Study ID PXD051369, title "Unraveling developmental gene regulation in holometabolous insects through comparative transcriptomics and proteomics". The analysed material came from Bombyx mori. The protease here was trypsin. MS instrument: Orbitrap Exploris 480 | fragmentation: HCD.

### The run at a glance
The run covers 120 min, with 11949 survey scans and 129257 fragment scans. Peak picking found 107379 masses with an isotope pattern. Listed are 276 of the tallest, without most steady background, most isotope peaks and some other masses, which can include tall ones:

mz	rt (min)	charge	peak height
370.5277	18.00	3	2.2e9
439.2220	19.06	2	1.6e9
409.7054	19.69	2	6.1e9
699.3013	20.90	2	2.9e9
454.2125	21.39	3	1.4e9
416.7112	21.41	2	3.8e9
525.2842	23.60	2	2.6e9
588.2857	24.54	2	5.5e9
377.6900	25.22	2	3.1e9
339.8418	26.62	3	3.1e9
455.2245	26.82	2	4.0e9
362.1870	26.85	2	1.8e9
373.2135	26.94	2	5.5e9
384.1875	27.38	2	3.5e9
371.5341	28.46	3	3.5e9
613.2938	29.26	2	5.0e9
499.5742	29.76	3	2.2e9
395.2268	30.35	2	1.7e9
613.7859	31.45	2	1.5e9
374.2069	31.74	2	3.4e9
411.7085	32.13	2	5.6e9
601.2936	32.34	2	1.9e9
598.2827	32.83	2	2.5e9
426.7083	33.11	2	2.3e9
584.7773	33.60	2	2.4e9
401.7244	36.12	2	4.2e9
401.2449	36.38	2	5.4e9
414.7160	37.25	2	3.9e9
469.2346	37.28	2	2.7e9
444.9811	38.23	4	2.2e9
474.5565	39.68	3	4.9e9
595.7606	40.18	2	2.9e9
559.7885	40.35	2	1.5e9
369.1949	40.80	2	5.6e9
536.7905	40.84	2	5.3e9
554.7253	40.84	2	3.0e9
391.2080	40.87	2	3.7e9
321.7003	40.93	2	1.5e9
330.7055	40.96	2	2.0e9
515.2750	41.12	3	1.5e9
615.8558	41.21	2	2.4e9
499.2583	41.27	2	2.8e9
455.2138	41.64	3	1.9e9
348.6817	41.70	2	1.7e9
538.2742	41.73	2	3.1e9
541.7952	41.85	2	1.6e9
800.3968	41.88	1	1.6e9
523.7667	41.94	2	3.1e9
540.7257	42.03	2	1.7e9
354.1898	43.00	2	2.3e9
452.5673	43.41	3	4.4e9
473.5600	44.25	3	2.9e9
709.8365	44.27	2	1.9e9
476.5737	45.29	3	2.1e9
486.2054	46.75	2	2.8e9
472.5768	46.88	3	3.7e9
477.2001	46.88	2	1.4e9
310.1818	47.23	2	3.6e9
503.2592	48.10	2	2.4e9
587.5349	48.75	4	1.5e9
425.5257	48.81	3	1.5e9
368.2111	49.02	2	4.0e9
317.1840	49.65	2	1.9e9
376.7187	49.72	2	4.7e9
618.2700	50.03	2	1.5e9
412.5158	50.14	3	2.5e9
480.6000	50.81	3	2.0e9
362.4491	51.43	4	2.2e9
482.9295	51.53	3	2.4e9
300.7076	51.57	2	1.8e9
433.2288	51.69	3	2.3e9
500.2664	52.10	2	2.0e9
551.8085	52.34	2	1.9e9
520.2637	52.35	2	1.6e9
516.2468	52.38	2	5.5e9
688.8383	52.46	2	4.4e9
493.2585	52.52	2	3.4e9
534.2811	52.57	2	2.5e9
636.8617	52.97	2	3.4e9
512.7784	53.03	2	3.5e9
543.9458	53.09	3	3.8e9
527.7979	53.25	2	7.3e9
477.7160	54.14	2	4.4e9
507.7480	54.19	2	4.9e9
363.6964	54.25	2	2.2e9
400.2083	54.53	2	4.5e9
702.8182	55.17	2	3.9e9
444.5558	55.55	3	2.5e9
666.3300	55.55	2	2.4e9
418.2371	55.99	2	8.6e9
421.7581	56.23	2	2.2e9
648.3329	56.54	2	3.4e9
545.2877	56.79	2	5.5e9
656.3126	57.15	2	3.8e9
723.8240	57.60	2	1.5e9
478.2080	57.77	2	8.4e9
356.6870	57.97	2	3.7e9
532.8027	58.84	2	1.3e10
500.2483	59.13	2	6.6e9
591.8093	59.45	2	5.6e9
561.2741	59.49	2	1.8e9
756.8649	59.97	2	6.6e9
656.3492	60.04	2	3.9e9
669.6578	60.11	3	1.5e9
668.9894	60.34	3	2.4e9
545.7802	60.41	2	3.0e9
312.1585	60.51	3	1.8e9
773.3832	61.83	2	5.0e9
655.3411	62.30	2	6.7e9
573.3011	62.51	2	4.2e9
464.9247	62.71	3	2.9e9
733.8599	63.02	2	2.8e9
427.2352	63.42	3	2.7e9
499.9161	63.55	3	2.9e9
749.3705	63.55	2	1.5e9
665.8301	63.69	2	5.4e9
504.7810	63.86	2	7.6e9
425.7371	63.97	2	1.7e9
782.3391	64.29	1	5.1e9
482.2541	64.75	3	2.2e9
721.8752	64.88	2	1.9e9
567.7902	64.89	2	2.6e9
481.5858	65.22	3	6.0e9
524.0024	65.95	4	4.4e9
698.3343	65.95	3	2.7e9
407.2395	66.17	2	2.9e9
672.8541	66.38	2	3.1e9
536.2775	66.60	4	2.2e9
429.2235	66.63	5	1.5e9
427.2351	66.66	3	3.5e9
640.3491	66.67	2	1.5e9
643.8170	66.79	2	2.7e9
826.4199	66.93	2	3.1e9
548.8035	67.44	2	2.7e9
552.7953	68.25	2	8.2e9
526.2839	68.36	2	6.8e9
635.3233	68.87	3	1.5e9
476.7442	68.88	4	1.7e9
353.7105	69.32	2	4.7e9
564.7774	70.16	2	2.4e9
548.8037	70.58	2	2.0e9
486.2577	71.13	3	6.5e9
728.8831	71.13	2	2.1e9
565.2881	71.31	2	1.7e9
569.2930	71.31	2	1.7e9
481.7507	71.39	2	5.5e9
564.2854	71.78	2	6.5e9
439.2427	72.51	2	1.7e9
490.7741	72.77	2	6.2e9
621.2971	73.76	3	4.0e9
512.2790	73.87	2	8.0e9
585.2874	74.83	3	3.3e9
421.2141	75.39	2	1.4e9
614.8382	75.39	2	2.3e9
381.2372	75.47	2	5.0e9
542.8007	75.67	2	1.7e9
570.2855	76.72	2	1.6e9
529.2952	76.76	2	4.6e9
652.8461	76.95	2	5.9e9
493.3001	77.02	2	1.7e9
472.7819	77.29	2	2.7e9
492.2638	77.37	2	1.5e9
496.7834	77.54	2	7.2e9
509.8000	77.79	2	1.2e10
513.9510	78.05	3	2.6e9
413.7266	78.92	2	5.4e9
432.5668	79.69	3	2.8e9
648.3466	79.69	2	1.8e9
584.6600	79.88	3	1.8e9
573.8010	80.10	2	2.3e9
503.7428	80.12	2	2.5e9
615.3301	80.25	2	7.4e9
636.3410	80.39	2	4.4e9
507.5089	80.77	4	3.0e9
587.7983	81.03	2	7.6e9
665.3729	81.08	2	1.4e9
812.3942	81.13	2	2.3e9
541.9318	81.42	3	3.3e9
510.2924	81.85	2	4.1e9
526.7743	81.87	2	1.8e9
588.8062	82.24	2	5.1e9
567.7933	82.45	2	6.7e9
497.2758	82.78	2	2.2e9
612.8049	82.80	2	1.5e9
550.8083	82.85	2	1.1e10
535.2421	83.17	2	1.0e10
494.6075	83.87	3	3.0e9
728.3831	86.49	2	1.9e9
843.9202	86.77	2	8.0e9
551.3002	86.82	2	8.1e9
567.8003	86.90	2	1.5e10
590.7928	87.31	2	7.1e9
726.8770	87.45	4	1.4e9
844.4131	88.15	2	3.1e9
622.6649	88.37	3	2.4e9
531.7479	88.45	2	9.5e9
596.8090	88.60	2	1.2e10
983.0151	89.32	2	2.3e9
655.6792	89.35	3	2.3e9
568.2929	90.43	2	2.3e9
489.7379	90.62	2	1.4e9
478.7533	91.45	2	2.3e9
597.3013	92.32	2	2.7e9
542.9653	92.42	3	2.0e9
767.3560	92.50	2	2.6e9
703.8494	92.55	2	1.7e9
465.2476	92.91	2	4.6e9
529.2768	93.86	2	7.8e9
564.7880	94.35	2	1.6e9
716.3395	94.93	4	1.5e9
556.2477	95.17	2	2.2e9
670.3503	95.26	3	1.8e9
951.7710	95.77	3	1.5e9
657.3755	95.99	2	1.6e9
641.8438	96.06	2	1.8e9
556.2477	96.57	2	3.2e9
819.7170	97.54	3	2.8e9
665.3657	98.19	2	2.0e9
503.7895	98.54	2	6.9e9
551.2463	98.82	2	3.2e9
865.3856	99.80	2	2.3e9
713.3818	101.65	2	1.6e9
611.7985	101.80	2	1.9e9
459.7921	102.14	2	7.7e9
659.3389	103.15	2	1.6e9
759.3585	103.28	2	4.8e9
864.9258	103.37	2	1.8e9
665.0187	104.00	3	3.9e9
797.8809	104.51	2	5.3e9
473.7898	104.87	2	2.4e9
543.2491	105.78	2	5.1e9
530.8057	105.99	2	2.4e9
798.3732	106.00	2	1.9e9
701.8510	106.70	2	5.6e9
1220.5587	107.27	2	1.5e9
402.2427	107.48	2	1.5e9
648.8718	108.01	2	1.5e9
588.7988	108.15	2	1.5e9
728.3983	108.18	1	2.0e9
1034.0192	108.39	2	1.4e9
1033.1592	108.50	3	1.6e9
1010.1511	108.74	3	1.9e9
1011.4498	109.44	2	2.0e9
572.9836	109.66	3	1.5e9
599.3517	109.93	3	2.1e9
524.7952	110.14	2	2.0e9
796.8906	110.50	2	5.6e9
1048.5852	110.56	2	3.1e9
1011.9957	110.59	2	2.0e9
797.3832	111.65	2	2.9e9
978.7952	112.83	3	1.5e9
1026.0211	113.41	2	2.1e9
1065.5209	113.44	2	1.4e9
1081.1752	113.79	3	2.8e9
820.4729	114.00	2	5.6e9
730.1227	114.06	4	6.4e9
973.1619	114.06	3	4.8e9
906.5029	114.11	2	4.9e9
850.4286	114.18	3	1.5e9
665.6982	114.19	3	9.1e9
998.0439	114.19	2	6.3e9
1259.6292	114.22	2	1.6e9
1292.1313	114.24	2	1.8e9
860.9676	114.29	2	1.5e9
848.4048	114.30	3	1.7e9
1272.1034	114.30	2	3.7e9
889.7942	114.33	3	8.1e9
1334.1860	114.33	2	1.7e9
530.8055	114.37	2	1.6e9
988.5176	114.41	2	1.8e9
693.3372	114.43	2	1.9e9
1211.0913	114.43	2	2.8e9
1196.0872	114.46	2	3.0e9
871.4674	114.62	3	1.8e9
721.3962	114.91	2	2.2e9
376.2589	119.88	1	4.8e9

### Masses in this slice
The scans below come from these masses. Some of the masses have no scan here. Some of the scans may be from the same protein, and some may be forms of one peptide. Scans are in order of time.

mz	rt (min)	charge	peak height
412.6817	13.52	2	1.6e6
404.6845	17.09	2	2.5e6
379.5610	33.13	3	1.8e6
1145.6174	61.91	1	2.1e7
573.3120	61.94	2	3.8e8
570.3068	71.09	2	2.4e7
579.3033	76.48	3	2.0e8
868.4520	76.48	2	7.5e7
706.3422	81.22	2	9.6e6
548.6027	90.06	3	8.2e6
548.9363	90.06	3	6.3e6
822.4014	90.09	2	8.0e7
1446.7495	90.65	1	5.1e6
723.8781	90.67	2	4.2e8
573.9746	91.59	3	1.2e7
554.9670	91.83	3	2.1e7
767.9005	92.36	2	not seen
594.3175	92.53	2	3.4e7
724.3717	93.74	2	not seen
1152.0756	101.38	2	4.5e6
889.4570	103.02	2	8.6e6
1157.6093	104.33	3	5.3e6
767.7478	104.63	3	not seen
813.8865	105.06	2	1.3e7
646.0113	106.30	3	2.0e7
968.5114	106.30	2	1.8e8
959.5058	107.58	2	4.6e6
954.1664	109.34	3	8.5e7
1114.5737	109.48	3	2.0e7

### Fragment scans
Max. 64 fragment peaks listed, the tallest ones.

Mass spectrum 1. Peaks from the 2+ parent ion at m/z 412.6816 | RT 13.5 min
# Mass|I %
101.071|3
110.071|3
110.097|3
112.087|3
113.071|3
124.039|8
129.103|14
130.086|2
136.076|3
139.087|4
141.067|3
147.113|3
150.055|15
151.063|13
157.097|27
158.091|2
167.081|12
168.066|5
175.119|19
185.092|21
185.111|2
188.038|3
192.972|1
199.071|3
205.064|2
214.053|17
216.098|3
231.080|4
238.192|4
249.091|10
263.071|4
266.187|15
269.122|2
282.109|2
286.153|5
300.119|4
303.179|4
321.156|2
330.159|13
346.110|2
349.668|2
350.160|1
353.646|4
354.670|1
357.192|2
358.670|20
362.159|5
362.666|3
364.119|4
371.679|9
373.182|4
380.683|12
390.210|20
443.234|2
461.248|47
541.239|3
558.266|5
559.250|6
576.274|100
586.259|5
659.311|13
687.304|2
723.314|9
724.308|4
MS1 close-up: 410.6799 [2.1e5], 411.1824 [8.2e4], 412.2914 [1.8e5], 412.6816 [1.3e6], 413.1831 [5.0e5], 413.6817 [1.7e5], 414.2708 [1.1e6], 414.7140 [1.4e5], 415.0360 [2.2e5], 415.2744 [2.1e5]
Leading candidate: TM(ox)DASQR - 99%
Assignments:
imm Q 101.071
imm R-NH3 112.087
y1-NH3 158.091
y1 175.119
b2-CH4SO 185.092
int. SQ 216.098
b2-H2O 231.080
b2 249.091
int. M(ox)D 263.071
y2-NH3 286.153
b3-CH4SO 300.119
y2 303.179
y6-CH4SO++ 330.159
b3-H2O 346.110
y6-NH3++ 353.646
y6++ 362.159
b3 364.119
y3-NH3 373.182
parent-CH4SO++ 380.683
y3 390.210
y4-H2O 443.234
y4 461.248
y5-H2O 558.266
y5-NH3 559.250
y5 576.274
y6-CH4SO 659.311
y6 723.314

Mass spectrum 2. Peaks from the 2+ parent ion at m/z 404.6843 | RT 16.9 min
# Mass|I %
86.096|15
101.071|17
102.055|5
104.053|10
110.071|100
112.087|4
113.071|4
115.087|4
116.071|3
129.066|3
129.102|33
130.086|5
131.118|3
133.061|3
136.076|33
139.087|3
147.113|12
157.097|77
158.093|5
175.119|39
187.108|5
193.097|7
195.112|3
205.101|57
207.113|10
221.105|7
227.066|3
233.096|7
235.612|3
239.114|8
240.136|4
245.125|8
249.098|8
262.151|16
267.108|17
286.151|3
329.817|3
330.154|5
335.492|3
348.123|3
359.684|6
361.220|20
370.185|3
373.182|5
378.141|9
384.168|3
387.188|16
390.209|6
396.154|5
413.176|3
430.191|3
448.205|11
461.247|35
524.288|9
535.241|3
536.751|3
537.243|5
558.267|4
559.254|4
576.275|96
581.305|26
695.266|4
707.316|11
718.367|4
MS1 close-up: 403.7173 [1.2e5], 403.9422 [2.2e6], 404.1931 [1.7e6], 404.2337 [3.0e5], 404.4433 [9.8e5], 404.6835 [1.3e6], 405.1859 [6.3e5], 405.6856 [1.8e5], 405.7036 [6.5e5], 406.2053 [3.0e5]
Relative to scan 1, this peptide measures about 15.99 Da lighter. Recurring here: scan 1's y1, y3, y4 and y5. Moved by the same mass: scan 1's b2 to 233.096, b3 to 348.123, y6 to 707.316.
Leading candidate: TMDASQR - 99%
Assignments:
imm Q 101.071
imm M 104.053
imm R-NH3 112.087
y1-NH3 158.093
y1 175.119
a2 205.101
b2 233.096
y2-NH3 286.151
b3 348.123
y3-NH3 373.182
y3 390.209
y4 461.247
y5-H2O 558.267
y5 576.275
y6 707.316
Apparently also in the isolation window: HEEKQDQHGYVSR/4 at m/z 403.94, with y2 262.151, b2 267.108, y3 361.220, b3 396.154, y5 581.305, y6 718.367

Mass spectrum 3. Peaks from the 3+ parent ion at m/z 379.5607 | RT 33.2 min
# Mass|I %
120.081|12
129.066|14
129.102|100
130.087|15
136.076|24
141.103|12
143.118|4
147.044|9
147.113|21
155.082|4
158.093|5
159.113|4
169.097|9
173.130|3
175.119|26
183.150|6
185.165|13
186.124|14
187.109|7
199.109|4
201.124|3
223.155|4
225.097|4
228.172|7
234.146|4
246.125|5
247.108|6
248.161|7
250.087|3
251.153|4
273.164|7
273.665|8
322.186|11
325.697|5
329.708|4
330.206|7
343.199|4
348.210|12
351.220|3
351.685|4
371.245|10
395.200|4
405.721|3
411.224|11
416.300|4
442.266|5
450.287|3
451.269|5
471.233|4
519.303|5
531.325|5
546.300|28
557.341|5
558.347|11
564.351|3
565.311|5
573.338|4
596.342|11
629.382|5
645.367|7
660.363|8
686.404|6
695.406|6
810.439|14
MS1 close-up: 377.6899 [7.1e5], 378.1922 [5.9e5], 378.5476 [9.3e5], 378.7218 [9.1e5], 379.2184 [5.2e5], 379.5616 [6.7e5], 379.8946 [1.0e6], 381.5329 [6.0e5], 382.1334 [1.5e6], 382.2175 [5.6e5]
Leading candidate: VKVDVK(cam)YTK - 90%
Assignments:
y1-H2O 129.102
y1-NH3 130.087
imm Y 136.076
y1 147.113
b2 228.172
y2 248.161
int. KVD 343.199
y5++ 348.210
y6++ 405.721
y3 411.224
b4 442.266
y8++ 519.303
y4 596.342
y5 695.406
y6 810.439

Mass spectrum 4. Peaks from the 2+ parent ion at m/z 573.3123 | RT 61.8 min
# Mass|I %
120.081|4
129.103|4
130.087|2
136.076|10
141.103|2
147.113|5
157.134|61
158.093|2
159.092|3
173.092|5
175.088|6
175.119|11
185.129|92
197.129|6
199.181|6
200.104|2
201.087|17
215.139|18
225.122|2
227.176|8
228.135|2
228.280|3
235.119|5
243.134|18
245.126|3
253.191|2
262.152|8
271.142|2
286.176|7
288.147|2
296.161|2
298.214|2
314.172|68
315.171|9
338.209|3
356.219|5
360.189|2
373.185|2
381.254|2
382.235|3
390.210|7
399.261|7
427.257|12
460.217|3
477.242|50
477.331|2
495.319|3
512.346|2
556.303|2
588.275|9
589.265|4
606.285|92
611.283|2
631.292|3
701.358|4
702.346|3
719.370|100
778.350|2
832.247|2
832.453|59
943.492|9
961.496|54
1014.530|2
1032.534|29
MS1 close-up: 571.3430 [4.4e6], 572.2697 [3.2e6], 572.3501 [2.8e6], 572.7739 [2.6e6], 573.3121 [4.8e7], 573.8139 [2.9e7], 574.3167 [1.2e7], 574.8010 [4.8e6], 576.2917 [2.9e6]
Leading candidate: LAELLESQSR - 99%
Assignments:
a2 157.134
y1-NH3 158.093
int. AE-CO 173.092
y1 175.119
b2 185.129
int. LL-CO 199.181
int. AE 201.087
int. EL-CO 215.139
int. EL-H2O 225.122
int. LL 227.176
int. EL 243.134
y2-NH3 245.126
y2 262.152
a3 286.176
b3-H2O 296.161
b3 314.172
int. ELL-H2O 338.209
int. ELL 356.219
y6++ 360.189
y3-NH3 373.185
y3 390.210
a4 399.261
b4 427.257
y4-NH3 460.217
y4 477.242
y5-H2O 588.275
y5 606.285
y6-H2O 701.358
y6-NH3 702.346
y6 719.370
y7 832.453
y8-H2O 943.492
y8 961.496
y9-H2O 1014.530
y9 1032.534

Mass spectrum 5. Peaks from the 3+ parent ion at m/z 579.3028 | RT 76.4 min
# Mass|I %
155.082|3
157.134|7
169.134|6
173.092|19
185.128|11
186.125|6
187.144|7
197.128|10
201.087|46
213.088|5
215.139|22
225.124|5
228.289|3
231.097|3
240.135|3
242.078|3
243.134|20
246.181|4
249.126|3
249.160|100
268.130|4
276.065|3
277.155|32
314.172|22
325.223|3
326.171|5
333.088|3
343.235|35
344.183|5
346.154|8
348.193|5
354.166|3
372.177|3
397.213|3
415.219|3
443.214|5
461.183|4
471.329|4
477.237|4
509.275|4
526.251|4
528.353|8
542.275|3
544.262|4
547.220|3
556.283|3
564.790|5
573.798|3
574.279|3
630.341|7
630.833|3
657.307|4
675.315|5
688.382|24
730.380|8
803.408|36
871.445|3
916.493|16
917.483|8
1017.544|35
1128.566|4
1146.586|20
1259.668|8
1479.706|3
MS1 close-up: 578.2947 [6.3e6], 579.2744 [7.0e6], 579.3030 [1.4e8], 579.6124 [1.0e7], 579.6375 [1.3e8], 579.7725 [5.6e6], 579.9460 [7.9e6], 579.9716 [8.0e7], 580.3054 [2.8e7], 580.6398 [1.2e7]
Leading candidate: YLAELETLDC(cam)GKPVK - 99%
Assignments:
int. LA-CO 157.134
int. PV-CO 169.134
int. AE-CO 173.092
int. LA 185.128
int. GK 186.125
int. TL-CO 187.144
int. PV 197.128
int. AE 201.087
int. ET-H2O 213.088
int. TL 215.139
int. EL-H2O 225.124
int. ET 231.097
int. EL 243.134
y2 246.181
a2 249.160
int. DC(cam) 276.065
b2 277.155
int. LAE 314.172
y3-H2O 325.223
int. LET-H2O 326.171
int. DC(cam)G 333.088
y3 343.235
int. LET 344.183
int. C(cam)GK 346.154
b3 348.193
int. ELE-H2O 354.166
int. ELE 372.177
int. AELE 443.214
int. DC(cam)GK 461.183
y4 471.329
b4 477.237
y9++ 509.275
y5 528.353
y10-H2O++ 564.790
y10++ 573.798
y11++ 630.341
y6 688.382
y13++ 730.380
y7 803.408
y8 916.493
y9 1017.544
y10-H2O 1128.566
y10 1146.586
y11 1259.668

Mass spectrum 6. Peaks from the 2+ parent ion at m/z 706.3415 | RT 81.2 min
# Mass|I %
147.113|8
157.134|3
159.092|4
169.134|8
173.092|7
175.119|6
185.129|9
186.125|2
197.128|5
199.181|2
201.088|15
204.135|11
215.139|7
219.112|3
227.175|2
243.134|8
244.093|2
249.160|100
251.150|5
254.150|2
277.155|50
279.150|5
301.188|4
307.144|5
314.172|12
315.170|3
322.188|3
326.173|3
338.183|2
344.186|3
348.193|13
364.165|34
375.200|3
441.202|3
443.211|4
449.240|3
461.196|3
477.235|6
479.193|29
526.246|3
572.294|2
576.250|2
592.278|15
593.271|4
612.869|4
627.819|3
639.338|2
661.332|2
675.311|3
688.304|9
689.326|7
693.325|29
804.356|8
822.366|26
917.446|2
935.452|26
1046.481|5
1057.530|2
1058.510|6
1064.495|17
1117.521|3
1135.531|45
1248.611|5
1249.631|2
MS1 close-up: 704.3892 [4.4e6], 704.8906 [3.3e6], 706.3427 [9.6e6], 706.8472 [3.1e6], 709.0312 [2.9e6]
Relative to scan 5, this peptide measures about 324.22 Da lighter. The peaks in common include that scan's b2, b3 and b4. Shifted by that mass: scan 5's y4 to 147.113 (y1 here), y5 to 204.135 (y2 here), y6 to 364.165 (y3 here), y7 to 479.193 (y4 here), y8 to 592.278 (y5 here).
Leading candidate: YLAELETLDC(cam)GK - 99%
Assignments:
y1 147.113
int. LA-CO 157.134
int. AE-CO 173.092
int. LA 185.129
y2-H2O 186.125
int. TL-H2O 197.128
int. AE 201.088
y2 204.135
int. TL 215.139
int. EL 243.134
a2 249.160
b2 277.155
int. LAE 314.172
b3 348.193
y3 364.165
int. AELE 443.211
a4 449.240
b4 477.235
y4 479.193
y5 592.278
y6-H2O 675.311
y6 693.325
y7-H2O 804.356
y7 822.366
y8-H2O 917.446
y8 935.452
y9-H2O 1046.481
y9 1064.495
y10-H2O 1117.521
y10 1135.531
y11 1248.611

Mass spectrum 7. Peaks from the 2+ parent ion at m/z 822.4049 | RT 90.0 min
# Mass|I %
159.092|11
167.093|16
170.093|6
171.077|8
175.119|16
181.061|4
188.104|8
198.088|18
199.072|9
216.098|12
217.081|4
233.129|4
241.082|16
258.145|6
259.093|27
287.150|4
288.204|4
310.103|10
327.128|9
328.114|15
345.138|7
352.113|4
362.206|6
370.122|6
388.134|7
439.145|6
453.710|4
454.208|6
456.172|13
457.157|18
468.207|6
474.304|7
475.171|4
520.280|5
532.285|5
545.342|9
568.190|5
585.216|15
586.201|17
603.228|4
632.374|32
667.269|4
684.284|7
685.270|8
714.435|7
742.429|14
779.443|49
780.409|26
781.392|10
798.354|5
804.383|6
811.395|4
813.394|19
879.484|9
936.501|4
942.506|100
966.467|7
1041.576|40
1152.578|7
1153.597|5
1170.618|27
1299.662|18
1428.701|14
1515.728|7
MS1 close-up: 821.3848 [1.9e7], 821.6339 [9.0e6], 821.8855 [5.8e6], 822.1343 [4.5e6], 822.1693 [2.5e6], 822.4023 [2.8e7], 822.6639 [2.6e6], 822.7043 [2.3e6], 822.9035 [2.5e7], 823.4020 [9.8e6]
Leading candidate: QSEEEVYFSASVLR - 90%
Assignments:
y1 175.119
a2 188.104
b2-H2O 198.088
b2-NH3 199.072
b2 216.098
int. SE 217.081
int. EE-H2O 241.082
int. ASV 258.145
int. EE 259.093
y2 288.204
b3-H2O 327.128
b3-NH3 328.114
b3 345.138
int. EEE-H2O 370.122
int. EEE 388.134
b4-H2O 456.172
b4-NH3 457.157
y4 474.304
int. SEEE 475.171
y5 545.342
b5-H2O 585.216
b5-NH3 586.201
b5 603.228
y6 632.374
b6-H2O 684.284
b6-NH3 685.270
y7 779.443
parent-H2O++ 813.394
y8 942.506
y9 1041.576
y10-NH3 1153.597
y10 1170.618
y11 1299.662
y12 1428.701
y13 1515.728

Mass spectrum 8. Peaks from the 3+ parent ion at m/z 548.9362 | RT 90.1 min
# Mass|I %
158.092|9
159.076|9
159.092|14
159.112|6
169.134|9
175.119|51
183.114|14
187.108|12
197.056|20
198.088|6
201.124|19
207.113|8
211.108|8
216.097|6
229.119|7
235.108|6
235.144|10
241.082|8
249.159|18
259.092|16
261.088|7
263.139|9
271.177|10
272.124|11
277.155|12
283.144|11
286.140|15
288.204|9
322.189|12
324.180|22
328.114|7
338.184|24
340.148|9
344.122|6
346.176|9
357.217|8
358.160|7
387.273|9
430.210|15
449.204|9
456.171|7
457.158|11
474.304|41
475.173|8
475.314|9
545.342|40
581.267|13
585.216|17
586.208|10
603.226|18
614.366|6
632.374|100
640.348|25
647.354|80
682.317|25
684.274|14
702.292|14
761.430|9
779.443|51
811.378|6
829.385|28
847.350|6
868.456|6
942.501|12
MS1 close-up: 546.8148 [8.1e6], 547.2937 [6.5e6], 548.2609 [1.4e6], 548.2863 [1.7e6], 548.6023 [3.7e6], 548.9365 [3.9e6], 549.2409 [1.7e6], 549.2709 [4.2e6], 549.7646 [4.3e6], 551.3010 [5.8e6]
Leading candidate: QSEEEVYFSASVLR selected as M+1 - 99%
Assignments:
y1-NH3 158.092
int. SA 159.076
int. SV-CO 159.112
y1 175.119
int. SV 187.108
b2-H2O 198.088
int. EV-CO 201.124
int. FS-CO 207.113
int. EV-H2O 211.108
b2 216.097
int. EV 229.119
int. FS 235.108
int. VY-CO 235.144
int. EE-H2O 241.082
int. EE 259.092
int. VY 263.139
y2-NH3 271.177
y2 288.204
b3-NH3 328.114
int. EEV 358.160
y3 387.273
b4-H2O 456.171
b4-NH3 457.158
y4 474.304
y5 545.342
b5-H2O 585.216
b5 603.226
y6-H2O 614.366
y6 632.374
b6 702.292
y7-H2O 761.430
y7 779.443
b7-H2O 847.350
y8 942.501

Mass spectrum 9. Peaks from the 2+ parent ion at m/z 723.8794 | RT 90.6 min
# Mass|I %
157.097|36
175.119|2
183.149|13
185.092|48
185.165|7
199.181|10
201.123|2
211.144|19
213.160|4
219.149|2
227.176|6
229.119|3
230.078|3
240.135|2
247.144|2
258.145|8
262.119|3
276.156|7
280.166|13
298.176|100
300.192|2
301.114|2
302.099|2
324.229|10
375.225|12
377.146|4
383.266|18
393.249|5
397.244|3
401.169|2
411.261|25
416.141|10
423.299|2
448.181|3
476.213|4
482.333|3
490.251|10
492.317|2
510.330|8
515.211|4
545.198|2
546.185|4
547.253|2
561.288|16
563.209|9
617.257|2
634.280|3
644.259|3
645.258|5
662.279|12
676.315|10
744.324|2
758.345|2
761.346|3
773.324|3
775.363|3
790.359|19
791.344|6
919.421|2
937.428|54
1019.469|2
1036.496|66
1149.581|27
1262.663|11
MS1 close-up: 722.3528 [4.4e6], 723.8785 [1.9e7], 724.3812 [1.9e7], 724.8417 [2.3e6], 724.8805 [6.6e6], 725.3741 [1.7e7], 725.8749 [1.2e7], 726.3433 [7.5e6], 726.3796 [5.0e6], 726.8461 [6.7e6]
Leading candidate: SPLVIFNDADVEK - 99%
Assignments:
a2 157.097
int. PL-CO 183.149
b2 185.092
int. LV-CO 185.165
int. VE-CO 201.123
int. PL 211.144
int. LV 213.160
int. VE 229.119
int. ND 230.078
y2-H2O 258.145
int. FN 262.119
y2 276.156
b3-H2O 280.166
b3 298.176
int. NDA 301.114
int. DAD 302.099
y3 375.225
int. FND 377.146
b4 397.244
int. DADV 401.169
int. NDAD 416.141
int. PLVI 423.299
int. FNDA 448.181
a5 482.333
y4 490.251
b5-H2O 492.317
b5 510.330
y5 561.288
y6 676.315
y7 790.359
y8-H2O 919.421
y8 937.428
y10 1149.581
y11 1262.663

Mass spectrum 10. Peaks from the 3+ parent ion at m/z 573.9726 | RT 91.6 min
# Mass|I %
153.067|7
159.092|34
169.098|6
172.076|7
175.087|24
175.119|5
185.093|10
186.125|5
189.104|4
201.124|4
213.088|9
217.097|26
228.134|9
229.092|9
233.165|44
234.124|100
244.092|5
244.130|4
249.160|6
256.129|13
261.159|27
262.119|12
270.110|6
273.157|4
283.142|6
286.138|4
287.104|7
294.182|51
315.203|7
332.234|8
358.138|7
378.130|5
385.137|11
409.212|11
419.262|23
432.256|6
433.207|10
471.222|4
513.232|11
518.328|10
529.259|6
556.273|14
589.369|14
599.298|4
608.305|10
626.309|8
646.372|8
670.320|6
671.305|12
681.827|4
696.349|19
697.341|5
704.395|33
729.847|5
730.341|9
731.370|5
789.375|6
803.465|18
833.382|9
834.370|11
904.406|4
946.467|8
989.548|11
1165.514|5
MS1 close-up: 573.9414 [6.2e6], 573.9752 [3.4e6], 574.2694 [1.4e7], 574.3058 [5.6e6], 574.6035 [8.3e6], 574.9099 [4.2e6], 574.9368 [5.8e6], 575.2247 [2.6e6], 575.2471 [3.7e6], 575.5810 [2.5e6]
Leading candidate: LFINNEWVDAVSKK(cam) - 50% / LFINNEWVDAVSK(cam)K - 25% / anything else - 25%
Assignments (top candidate):
imm W 159.092
y1-H2O 186.125
a2 233.165
b2 261.159
int. VDA 286.138
y2-NH3 315.203
y2 332.234
int. NNE 358.138
y3 419.262
int. INNE 471.222
y4 518.328
y5 589.369
y10-NH3++ 608.305
y6 704.395
b6 731.370
y7 803.465
y8 989.548

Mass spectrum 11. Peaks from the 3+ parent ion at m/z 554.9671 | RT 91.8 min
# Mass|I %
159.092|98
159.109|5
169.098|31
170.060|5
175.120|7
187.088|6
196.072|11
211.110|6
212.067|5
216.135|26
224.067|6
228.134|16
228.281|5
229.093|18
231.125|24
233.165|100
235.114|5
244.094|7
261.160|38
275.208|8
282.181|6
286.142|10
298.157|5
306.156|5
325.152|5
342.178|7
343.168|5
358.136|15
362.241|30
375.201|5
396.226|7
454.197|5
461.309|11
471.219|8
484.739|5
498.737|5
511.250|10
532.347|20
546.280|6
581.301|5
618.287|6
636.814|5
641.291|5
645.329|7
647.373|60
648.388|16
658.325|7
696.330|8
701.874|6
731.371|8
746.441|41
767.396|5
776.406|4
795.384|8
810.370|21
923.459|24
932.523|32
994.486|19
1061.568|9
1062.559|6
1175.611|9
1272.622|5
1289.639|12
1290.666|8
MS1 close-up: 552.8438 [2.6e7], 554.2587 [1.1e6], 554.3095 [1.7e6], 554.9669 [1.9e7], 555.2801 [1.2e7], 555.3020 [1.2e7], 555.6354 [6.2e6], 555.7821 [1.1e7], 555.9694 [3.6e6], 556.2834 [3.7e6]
Leading candidate: LFINNEWVDAVSKK - 99%
Assignments:
imm W 159.092
int. SK 216.135
int. IN 228.134
int. NN 229.093
a2 233.165
int. NE 244.094
b2 261.160
y2 275.208
int. VDA 286.142
int. INN 342.178
int. NNE 358.136
y3 362.241
int. FIN 375.201
y4 461.309
int. INNE 471.219
y5 532.347
y11-NH3++ 636.814
y11++ 645.329
y6 647.373
y12++ 701.874
b6 731.371
y7 746.441
y8 932.523
y9 1061.568
y10 1175.611
y11-NH3 1272.622
y11 1289.639

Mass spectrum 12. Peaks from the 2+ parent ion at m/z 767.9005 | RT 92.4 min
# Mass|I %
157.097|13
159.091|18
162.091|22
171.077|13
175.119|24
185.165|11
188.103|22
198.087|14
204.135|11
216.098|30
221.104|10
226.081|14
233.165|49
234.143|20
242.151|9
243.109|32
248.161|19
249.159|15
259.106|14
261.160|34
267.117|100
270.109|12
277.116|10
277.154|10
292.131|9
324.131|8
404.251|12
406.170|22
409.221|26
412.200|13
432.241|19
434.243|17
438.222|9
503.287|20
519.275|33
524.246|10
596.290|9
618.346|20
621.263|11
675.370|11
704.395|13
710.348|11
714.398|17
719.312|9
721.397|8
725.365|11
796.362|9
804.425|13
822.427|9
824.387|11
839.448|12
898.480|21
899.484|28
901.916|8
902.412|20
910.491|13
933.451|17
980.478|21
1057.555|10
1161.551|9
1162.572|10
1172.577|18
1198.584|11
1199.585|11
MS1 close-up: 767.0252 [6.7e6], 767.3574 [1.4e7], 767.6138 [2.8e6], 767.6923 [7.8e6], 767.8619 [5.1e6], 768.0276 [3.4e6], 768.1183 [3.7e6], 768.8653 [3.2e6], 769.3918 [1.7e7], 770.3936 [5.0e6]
Compared with scan 11, the neutral mass is about 128.09 Da lighter. The peaks in common include scan 11's b2. Shifted by that mass: that scan's y3 to 234.143 (y2 here), y5 to 404.251 (y4 here), y6 to 519.275 (y5 here), y7 to 618.346 (y6 here), y8 to 804.425 (y7 here).
Leading candidate: LFINNEWVDAVSK - 99%
Assignments:
imm W 159.091
a2 233.165
y2 234.143
b2 261.160
y4 404.251
y5 519.275
y6 618.346
y7 804.425
y8 933.451
y10 1161.551

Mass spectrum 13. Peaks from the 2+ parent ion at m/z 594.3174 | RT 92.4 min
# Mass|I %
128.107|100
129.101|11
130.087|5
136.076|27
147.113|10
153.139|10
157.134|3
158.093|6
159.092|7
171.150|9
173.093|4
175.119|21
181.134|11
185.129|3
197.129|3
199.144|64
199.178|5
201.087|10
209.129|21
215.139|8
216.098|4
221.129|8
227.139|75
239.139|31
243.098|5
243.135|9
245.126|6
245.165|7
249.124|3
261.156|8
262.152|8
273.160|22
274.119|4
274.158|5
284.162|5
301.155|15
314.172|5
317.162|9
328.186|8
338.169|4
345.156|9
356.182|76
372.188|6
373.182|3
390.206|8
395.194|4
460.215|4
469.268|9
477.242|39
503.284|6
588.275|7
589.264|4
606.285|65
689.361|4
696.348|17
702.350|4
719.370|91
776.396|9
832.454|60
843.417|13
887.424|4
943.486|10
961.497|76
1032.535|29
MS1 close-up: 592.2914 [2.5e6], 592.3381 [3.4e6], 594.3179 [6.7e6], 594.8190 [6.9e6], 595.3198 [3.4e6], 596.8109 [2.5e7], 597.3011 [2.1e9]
Compared with scan 4, this peptide measures about 42.01 Da heavier. The peaks in common include scan 4's y2, y3, y4, y5, y6, y7, y8 and y9. Shifted by that mass: that scan's b2 to 227.139, b3 to 356.182, b4 to 469.268.
Leading candidate: (ac)-LAELLESQSR - 85% / anything else - 15%
Assignments:
a1 128.107
y1-NH3 158.093
int. AE-CO 173.093
y1 175.119
a2 199.144
int. AE 201.087
b2-H2O 209.129
int. EL-CO 215.139
int. SQ 216.098
b2 227.139
int. EL 243.135
y2-NH3 245.126
y2 262.152
int. AEL 314.172
a3 328.186
b3-H2O 338.169
b3 356.182
y3-NH3 373.182
y3 390.206
y4-NH3 460.215
b4 469.268
y4 477.242
y5-H2O 588.275
y5-NH3 589.264
y5 606.285
y6-NH3 702.350
y6 719.370
y7 832.454
y8-H2O 943.486
y8 961.497
y9 1032.535

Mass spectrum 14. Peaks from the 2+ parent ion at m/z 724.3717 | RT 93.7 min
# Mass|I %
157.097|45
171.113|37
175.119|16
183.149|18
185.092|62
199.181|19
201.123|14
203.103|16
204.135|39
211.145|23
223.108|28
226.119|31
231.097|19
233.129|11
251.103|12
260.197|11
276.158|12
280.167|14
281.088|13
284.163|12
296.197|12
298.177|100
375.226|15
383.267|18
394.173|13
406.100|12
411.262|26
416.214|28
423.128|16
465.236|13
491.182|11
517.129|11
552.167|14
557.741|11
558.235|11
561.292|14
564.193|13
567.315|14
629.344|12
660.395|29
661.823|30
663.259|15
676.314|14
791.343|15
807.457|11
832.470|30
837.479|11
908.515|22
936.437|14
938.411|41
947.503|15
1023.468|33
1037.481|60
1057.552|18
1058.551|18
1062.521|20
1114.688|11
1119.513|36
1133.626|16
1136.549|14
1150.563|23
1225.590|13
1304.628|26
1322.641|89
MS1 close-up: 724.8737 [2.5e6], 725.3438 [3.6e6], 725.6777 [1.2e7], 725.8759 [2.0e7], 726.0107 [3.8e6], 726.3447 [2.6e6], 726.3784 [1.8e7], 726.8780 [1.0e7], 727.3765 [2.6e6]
Leading candidate: SPLIVFN(deam)DADVEK - 55% / SPLVIFN(deam)DADVEK - 20% / anything else - 25%
Assignments (top candidate):
a2 157.097
b2 185.092
y2 276.158
b3-H2O 280.167
b3 298.177
y3 375.226
a4 383.267
b4 411.262
y5 561.292
y6 676.314
y7 791.343
y8 938.411
y9 1037.481
y10 1150.563

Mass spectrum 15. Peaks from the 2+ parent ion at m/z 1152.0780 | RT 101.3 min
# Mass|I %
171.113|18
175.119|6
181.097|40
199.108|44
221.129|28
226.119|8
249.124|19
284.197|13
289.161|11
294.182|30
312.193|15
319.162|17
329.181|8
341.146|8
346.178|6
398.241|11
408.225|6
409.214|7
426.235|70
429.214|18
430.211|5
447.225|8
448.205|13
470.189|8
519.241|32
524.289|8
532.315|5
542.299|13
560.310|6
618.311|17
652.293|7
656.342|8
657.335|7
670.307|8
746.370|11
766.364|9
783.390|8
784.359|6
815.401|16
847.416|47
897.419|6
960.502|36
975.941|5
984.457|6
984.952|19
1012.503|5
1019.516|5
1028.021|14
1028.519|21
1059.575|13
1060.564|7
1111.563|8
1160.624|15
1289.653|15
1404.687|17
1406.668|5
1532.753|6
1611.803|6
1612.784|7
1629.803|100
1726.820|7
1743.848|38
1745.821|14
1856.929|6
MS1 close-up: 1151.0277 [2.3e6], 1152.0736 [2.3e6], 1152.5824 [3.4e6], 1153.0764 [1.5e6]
Leading candidate: TFPTINPQDETVITQVAEGDK - 99%
Assignments:
int. VA 171.113
int. PT-H2O 181.097
int. PT 199.108
a2 221.129
int. PQ 226.119
b2 249.124
int. PTI-H2O 294.182
int. PTI 312.193
y3 319.162
int. TIN 329.181
int. PQD 341.146
b3 346.178
int. PTIN 426.235
b4-H2O 429.214
b4 447.225
y4 448.205
int. PQDE 470.189
y5 519.241
a5 532.315
b5-H2O 542.299
b5 560.310
y6 618.311
b6-H2O 656.342
int. PQDETV 670.307
y7 746.370
y15++ 815.401
y8 847.416
y9 960.502
y19-NH3++ 1019.516
y19++ 1028.021
y19++ isotope 1028.519
y10 1059.575
y11 1160.624
y12 1289.653
y13 1404.687
y14 1532.753
y15-H2O 1611.803
y15-NH3 1612.784
y15 1629.803
y16-NH3 1726.820
y16 1743.848
y17 1856.929

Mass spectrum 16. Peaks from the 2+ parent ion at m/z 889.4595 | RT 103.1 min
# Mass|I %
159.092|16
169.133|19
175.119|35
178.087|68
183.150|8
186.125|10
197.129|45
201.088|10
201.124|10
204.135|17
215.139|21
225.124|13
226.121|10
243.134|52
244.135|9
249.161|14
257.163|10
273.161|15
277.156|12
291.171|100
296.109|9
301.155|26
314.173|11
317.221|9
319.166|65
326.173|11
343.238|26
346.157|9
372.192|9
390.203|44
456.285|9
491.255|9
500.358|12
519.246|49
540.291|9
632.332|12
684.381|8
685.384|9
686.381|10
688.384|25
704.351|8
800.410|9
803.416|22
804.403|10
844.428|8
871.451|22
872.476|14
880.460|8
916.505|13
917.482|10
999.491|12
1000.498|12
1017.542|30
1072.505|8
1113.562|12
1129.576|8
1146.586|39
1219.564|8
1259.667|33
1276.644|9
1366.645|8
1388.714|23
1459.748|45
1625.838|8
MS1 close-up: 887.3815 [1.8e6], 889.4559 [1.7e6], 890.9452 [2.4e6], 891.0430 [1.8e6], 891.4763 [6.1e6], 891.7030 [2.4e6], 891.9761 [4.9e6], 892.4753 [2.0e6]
Against scan 5, the neutral mass is about 42.02 Da heavier. Shared peaks include scan 5's y3, y6, y7, y8, y9, y10 and y11. Shifted by that mass: that scan's b2 to 319.166, b3 to 390.203, b4 to 519.246.
Leading candidate: (ac)-YLAELETLDC(cam)GKPVK - 80% / anything else - 20%
Assignments:
int. PV-CO 169.133
a1 178.087
int. GK 186.125
int. PV 197.129
int. AE 201.088
int. TL 215.139
int. EL-H2O 225.124
int. EL 243.134
a2 291.171
b2-H2O 301.155
int. LAE 314.173
b2 319.166
y3 343.238
int. C(cam)GK 346.157
b3-H2O 372.192
b3 390.203
a4 491.255
b4 519.246
b5 632.332
y6 688.384
y7 803.416
parent-H2O++ 880.460
y8 916.505
y9 1017.542
y10 1146.586
y11 1259.667
y12 1388.714
y13 1459.748

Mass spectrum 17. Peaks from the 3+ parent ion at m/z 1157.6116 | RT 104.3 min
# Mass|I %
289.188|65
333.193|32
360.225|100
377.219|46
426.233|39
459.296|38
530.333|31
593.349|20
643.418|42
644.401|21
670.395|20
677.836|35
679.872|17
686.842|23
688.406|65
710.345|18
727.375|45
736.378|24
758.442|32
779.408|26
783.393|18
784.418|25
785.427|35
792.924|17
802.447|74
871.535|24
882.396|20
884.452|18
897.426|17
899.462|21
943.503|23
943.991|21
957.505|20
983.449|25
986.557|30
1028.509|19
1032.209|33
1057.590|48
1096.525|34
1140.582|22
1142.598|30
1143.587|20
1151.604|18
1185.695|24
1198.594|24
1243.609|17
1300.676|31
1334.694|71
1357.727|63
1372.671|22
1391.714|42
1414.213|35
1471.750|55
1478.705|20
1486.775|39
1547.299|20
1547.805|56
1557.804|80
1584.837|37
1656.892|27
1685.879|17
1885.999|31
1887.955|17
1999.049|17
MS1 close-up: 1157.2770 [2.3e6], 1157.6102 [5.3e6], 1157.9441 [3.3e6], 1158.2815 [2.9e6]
Leading candidate: KTFPTINPQDETVITQVAEGDKADIDLAVAAAK selected as M+1 - 99%
Assignments:
y3 289.188
y4 360.225
b3 377.219
int. PTIN 426.233
y5 459.296
y6 530.333
y12++ 593.349
y7 643.418
b6-H2O 670.395
b12-H2O++ 677.836
b12++ 686.842
b6 688.406
b13-H2O++ 727.375
b13++ 736.378
y8 758.442
y16++ 779.408
b14-NH3++ 784.418
b7-NH3 785.427
b14++ 792.924
b7 802.447
y9 871.535
y18-NH3++ 884.452
y19++ 943.503
y10 986.557
y11 1057.590
b10 1142.598
parent-NH3+++ 1151.604
y12 1185.695
b22-NH3++ 1198.594
y26++ 1334.694
y14 1357.727
b12 1372.671
y27++ 1391.714
b26++ 1414.213
b13 1471.750
y15 1486.775
y30++ 1547.299
y30++ isotope 1547.805
y16 1557.804
b14 1584.837
y17 1656.892
b15 1685.879
y19 1885.999

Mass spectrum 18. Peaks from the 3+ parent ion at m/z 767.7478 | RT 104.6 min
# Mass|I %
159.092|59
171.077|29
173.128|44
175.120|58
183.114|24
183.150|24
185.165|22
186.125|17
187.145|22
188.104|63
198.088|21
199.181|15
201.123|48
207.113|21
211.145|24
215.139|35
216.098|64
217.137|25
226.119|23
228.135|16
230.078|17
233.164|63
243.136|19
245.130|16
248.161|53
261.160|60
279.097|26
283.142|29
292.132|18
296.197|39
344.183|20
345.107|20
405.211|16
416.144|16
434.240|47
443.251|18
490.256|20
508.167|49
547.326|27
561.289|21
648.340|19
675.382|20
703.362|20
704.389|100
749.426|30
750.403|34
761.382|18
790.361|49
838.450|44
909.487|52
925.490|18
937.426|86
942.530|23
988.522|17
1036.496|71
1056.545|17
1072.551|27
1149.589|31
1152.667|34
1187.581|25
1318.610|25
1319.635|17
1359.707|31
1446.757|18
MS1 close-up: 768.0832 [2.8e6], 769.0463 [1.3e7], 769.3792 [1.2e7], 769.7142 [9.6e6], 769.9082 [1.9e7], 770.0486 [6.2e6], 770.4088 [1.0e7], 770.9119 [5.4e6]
Leading candidate: VTLELGGK(cam)SPLVIFNDADVEK - 35% / anything else - 65%
Assignments:
a2 173.128
b2-H2O 183.114
b2 201.123
int. LGG 228.135
b3-H2O 296.197
int. TLE 344.183
int. NDAD 416.144
b4 443.251
y4 490.256
y5 561.289
y7 790.361
b9-NH3 925.490
y8 937.426
b9 942.530
y10 1149.589
b11 1152.667
y12 1359.707
y13 1446.757

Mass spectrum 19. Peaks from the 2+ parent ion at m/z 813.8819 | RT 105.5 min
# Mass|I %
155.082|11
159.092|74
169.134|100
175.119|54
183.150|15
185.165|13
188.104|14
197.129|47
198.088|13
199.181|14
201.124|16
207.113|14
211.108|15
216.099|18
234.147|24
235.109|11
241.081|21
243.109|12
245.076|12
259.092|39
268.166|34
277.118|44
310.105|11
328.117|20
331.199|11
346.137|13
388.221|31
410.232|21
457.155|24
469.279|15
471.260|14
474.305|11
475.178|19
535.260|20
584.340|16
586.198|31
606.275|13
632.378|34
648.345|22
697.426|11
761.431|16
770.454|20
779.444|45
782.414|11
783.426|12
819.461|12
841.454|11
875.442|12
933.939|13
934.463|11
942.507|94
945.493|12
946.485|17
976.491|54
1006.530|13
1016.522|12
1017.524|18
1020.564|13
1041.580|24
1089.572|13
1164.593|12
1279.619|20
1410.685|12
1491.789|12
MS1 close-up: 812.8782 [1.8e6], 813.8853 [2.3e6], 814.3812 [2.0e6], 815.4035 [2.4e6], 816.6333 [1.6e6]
Against scan 7, the neutral mass is about 17.05 Da lighter. Recurring here: scan 7's y1, y4, y6, y7, y8 and y9.
Leading candidate: (pyro)-QSEEEVYFSASVLR - 90%
Assignments:
y1 175.119
b3-H2O 310.105
b3 328.117
b4 457.155
y4 474.305
b5 586.198
y6 632.378
y7-H2O 761.431
y7 779.444
y8 942.507
y9 1041.580
y12-H2O 1410.685

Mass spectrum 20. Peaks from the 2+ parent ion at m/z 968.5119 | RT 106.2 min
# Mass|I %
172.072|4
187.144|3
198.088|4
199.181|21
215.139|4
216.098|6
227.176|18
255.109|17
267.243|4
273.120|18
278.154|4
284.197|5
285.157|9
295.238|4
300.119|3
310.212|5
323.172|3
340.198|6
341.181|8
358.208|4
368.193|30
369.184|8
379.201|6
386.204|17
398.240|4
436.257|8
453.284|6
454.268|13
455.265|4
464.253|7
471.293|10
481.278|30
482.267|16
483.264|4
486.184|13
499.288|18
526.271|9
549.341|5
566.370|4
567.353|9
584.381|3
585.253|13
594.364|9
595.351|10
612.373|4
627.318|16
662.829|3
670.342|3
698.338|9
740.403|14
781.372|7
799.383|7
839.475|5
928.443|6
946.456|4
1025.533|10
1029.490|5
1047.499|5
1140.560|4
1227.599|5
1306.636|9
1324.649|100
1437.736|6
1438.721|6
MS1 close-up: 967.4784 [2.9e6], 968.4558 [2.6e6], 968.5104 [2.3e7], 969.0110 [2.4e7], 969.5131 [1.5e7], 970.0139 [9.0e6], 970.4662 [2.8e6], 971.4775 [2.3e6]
Leading candidate: ILGNTIPSDGEVLTFTMK - 99%
Assignments:
int. GN 172.072
int. TI-CO 187.144
int. NT-H2O 198.088
a2 199.181
int. TI 215.139
int. NT 216.098
b2 227.176
int. GNT-H2O 255.109
int. GNT 273.120
y2 278.154
b3 284.197
int. LGN 285.157
int. PSD 300.119
y3 379.201
int. LGNT 386.204
b4 398.240
a5 471.293
b5-H2O 481.278
int. PSDGE 486.184
b5 499.288
y4 526.271
a6 584.381
int. PSDGEV 585.253
b6-H2O 594.364
b6-NH3 595.351
b6 612.373
y5 627.318
y12++ 662.829
y6 740.403
y7 839.475
y9 1025.533
y10 1140.560
y11 1227.599
y12-H2O 1306.636
y12 1324.649
y13 1437.736

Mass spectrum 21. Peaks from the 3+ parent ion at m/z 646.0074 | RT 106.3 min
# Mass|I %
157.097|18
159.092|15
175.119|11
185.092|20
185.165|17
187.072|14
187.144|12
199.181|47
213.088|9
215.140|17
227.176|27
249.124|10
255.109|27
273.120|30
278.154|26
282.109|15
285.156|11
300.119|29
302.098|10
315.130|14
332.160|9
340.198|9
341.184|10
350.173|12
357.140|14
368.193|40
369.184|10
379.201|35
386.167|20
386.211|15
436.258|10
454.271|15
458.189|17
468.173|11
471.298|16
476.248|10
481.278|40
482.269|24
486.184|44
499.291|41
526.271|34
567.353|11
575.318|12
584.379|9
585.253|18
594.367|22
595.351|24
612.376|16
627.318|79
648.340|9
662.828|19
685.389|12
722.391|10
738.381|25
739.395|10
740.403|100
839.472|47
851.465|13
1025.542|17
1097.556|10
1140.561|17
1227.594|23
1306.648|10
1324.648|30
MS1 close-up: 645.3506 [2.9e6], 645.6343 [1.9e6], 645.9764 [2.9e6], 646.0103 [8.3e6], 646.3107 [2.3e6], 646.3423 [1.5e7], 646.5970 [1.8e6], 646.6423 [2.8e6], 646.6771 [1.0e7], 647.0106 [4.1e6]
Same neutral mass as scan 20, at another charge and at about the same time. Recurring here: that scan's y5, y6, y7, y9, y10, y11, y12 and y12++.
Leading candidate: ILGNTIPSDGEVLTFTMK - 99%
Assignments:
int. PS-CO 157.097
int. PS 185.092
int. GE 187.072
int. TI-CO 187.144
a2 199.181
int. TI 215.140
b2 227.176
int. TF 249.124
int. GNT-H2O 255.109
int. GNT 273.120
y2 278.154
int. PSD-H2O 282.109
int. LGN 285.156
int. PSD 300.119
int. DGE 302.098
int. TFT-H2O 332.160
int. TFT 350.173
int. PSDG 357.140
y3 379.201
a5 471.298
y8-NH3++ 476.248
b5-H2O 481.278
int. PSDGE 486.184
b5 499.291
y4 526.271
a6 584.379
int. PSDGEV 585.253
b6-H2O 594.367
b6-NH3 595.351
b6 612.376
y5 627.318
y12++ 662.828
y6-H2O 722.391
y6 740.403
y7 839.472
y9 1025.542
b11 1097.556
y10 1140.561
y11 1227.594
y12-H2O 1306.648
y12 1324.648

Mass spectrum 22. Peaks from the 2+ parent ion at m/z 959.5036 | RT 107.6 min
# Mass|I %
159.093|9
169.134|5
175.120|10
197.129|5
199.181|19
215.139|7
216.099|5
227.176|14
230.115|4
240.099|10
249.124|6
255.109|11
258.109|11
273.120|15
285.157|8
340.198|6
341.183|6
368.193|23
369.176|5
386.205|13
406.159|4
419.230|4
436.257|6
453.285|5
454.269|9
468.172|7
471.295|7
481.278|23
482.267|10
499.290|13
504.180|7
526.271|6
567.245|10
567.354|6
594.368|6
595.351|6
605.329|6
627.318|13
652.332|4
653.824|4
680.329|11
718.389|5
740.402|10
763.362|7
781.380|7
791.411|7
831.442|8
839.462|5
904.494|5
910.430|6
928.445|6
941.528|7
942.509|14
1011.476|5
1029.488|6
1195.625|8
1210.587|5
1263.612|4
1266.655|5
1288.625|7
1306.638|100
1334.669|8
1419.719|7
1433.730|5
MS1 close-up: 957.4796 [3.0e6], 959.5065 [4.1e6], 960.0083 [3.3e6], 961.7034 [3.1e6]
Leading candidate: ILGNTIPSD(-h2o)GEVLTFTMK - 20% / ILGNTIPS(-h2o)DGEVLTFTMK - 10% / ILGNTIPSDGE(-h2o)VLTFTMK - 10% / anything else - 60%
Assignments (top candidate):
int. TI-H2O 197.129
a2 199.181
int. TI 215.139
int. NT 216.099
b2 227.176
int. TF 249.124
int. GNT-H2O 255.109
int. GNT 273.120
int. LGN 285.157
int. LGNT 386.205
int. PSD(-h2o)GE 468.172
a5 471.295
b5-H2O 481.278
b5-NH3 482.267
b5 499.290
y4 526.271
int. PSD(-h2o)GEV 567.245
b6-H2O 594.368
b6-NH3 595.351
y5 627.318
y12++ 653.824
y6 740.402
y7 839.462
y12-H2O 1288.625
y12 1306.638
y13 1419.719

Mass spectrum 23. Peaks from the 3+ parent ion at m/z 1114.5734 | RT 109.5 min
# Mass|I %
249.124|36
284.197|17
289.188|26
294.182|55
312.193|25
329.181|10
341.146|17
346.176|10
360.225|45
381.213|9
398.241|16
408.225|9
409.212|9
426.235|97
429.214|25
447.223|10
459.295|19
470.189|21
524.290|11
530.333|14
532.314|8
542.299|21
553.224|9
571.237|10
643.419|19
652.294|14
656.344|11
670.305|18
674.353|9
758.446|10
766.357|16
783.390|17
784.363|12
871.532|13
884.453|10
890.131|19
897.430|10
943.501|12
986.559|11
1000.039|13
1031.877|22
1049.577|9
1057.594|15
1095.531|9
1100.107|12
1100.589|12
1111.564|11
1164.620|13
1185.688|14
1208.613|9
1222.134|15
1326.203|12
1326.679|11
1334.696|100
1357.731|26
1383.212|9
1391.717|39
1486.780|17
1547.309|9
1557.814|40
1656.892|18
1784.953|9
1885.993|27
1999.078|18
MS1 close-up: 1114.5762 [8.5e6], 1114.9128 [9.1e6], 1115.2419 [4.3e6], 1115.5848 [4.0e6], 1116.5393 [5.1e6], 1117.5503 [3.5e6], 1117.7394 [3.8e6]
Relative to scan 15, this peptide measures about 1038.56 Da heavier. The peaks in common include scan 15's b2, b3 and b4. Shifted by that mass: that scan's y3 to 1357.731 (y14 here), y4 to 1486.780 (y15 here), y5 to 1557.814 (y16 here), y6 to 1656.892 (y17 here), y7 to 1784.953 (y18 here).
Leading candidate: TFPTINPQDETVITQVAEGDKADIDLAVAAAK - 99%
Assignments:
b2 249.124
int. LAV 284.197
y3 289.188
int. PTI-H2O 294.182
int. PTI 312.193
int. TIN 329.181
int. PQD 341.146
b3 346.176
y4 360.225
int. PTIN 426.235
b4-H2O 429.214
b4 447.223
y5 459.295
int. PQDE 470.189
y6 530.333
b5-H2O 542.299
int. PQDET 571.237
y7 643.419
b6-H2O 656.344
int. PQDETV 670.305
b6 674.353
y8 758.446
y9 871.532
y18-NH3++ 884.453
y19++ 943.501
y10 986.559
y20++ 1000.039
y30+++ 1031.877
y21++ 1049.577
y11 1057.594
y22++ 1100.107
y23++ 1164.620
y12 1185.688
y24++ 1222.134
y26++ 1334.696
y14 1357.731
y27-NH3++ 1383.212
y27++ 1391.717
y15 1486.780
y30++ 1547.309
y16 1557.814
y17 1656.892
y18 1784.953
y19 1885.993
y20 1999.078

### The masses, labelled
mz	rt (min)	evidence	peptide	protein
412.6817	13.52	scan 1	TM(ox)DASQR	Mitochondrial aldehyde dehydrogenase (Q2F5Y9)
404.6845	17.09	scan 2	TMDASQR	Mitochondrial aldehyde dehydrogenase (Q2F5Y9)
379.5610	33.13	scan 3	VKVDVK(cam)YTK	Mitochondrial aldehyde dehydrogenase (Q2F5Y9)
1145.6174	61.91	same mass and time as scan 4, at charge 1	LAELLESQSR	Mitochondrial aldehyde dehydrogenase (Q2F5Y9)
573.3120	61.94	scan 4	LAELLESQSR	Mitochondrial aldehyde dehydrogenase (Q2F5Y9)
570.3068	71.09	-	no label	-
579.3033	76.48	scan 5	YLAELETLDC(cam)GKPVK	Mitochondrial aldehyde dehydrogenase (Q2F5Y9)
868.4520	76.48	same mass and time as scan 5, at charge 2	YLAELETLDC(cam)GKPVK	Mitochondrial aldehyde dehydrogenase (Q2F5Y9)
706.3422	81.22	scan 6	YLAELETLDC(cam)GK	Mitochondrial aldehyde dehydrogenase (Q2F5Y9)
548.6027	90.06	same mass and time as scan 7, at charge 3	QSEEEVYFSASVLR	Mitochondrial aldehyde dehydrogenase (Q2F5Y9)
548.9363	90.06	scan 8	QSEEEVYFSASVLR selected as M+1	Mitochondrial aldehyde dehydrogenase (Q2F5Y9)
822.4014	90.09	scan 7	QSEEEVYFSASVLR	Mitochondrial aldehyde dehydrogenase (Q2F5Y9)
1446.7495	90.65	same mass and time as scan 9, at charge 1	SPLVIFNDADVEK	a variant or close relative of Mitochondrial aldehyde dehydrogenase (Q2F5Y9)
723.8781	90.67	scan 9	SPLVIFNDADVEK	a variant or close relative of Mitochondrial aldehyde dehydrogenase (Q2F5Y9)
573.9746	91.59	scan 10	LFINNEWVDAVSKK(cam) (only a guess)	Mitochondrial aldehyde dehydrogenase (Q2F5Y9), if the peptide is right
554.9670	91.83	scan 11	LFINNEWVDAVSKK	Mitochondrial aldehyde dehydrogenase (Q2F5Y9)
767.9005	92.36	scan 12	LFINNEWVDAVSK	Mitochondrial aldehyde dehydrogenase (Q2F5Y9)
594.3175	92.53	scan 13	(ac)-LAELLESQSR	Mitochondrial aldehyde dehydrogenase (Q2F5Y9)
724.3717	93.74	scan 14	SPLIVFN(deam)DADVEK (uncertain)	-
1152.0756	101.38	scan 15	TFPTINPQDETVITQVAEGDK	Mitochondrial aldehyde dehydrogenase (Q2F5Y9)
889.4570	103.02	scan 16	(ac)-YLAELETLDC(cam)GKPVK (uncertain)	Mitochondrial aldehyde dehydrogenase (Q2F5Y9), if the peptide is right
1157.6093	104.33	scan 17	KTFPTINPQDETVITQVAEGDKADIDLAVAAAK selected as M+1	Mitochondrial aldehyde dehydrogenase (Q2F5Y9)
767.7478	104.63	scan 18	VTLELGGK(cam)SPLVIFNDADVEK (only a guess)	a variant or close relative of Mitochondrial aldehyde dehydrogenase (Q2F5Y9), if the peptide is right
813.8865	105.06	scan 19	(pyro)-QSEEEVYFSASVLR	Mitochondrial aldehyde dehydrogenase (Q2F5Y9)
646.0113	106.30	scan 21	ILGNTIPSDGEVLTFTMK	Mitochondrial aldehyde dehydrogenase (Q2F5Y9)
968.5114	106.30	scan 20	ILGNTIPSDGEVLTFTMK	Mitochondrial aldehyde dehydrogenase (Q2F5Y9)
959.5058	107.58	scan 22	ILGNTIPSD(-h2o)GEVLTFTMK (only a guess)	Mitochondrial aldehyde dehydrogenase (Q2F5Y9), if the peptide is right
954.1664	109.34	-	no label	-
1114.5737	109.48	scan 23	TFPTINPQDETVITQVAEGDKADIDLAVAAAK	Mitochondrial aldehyde dehydrogenase (Q2F5Y9)

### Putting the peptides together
- Scans 1, 2, 3, 4, 5, 6, 7, 8, 9, 11, 12, 13, 15, 17, 19, 20, 21 and 23: 13 peptides of Mitochondrial aldehyde dehydrogenase (692889, Q2F5Y9) or of its close relatives. Scans 10, 16, 18 and 22 may belong here too.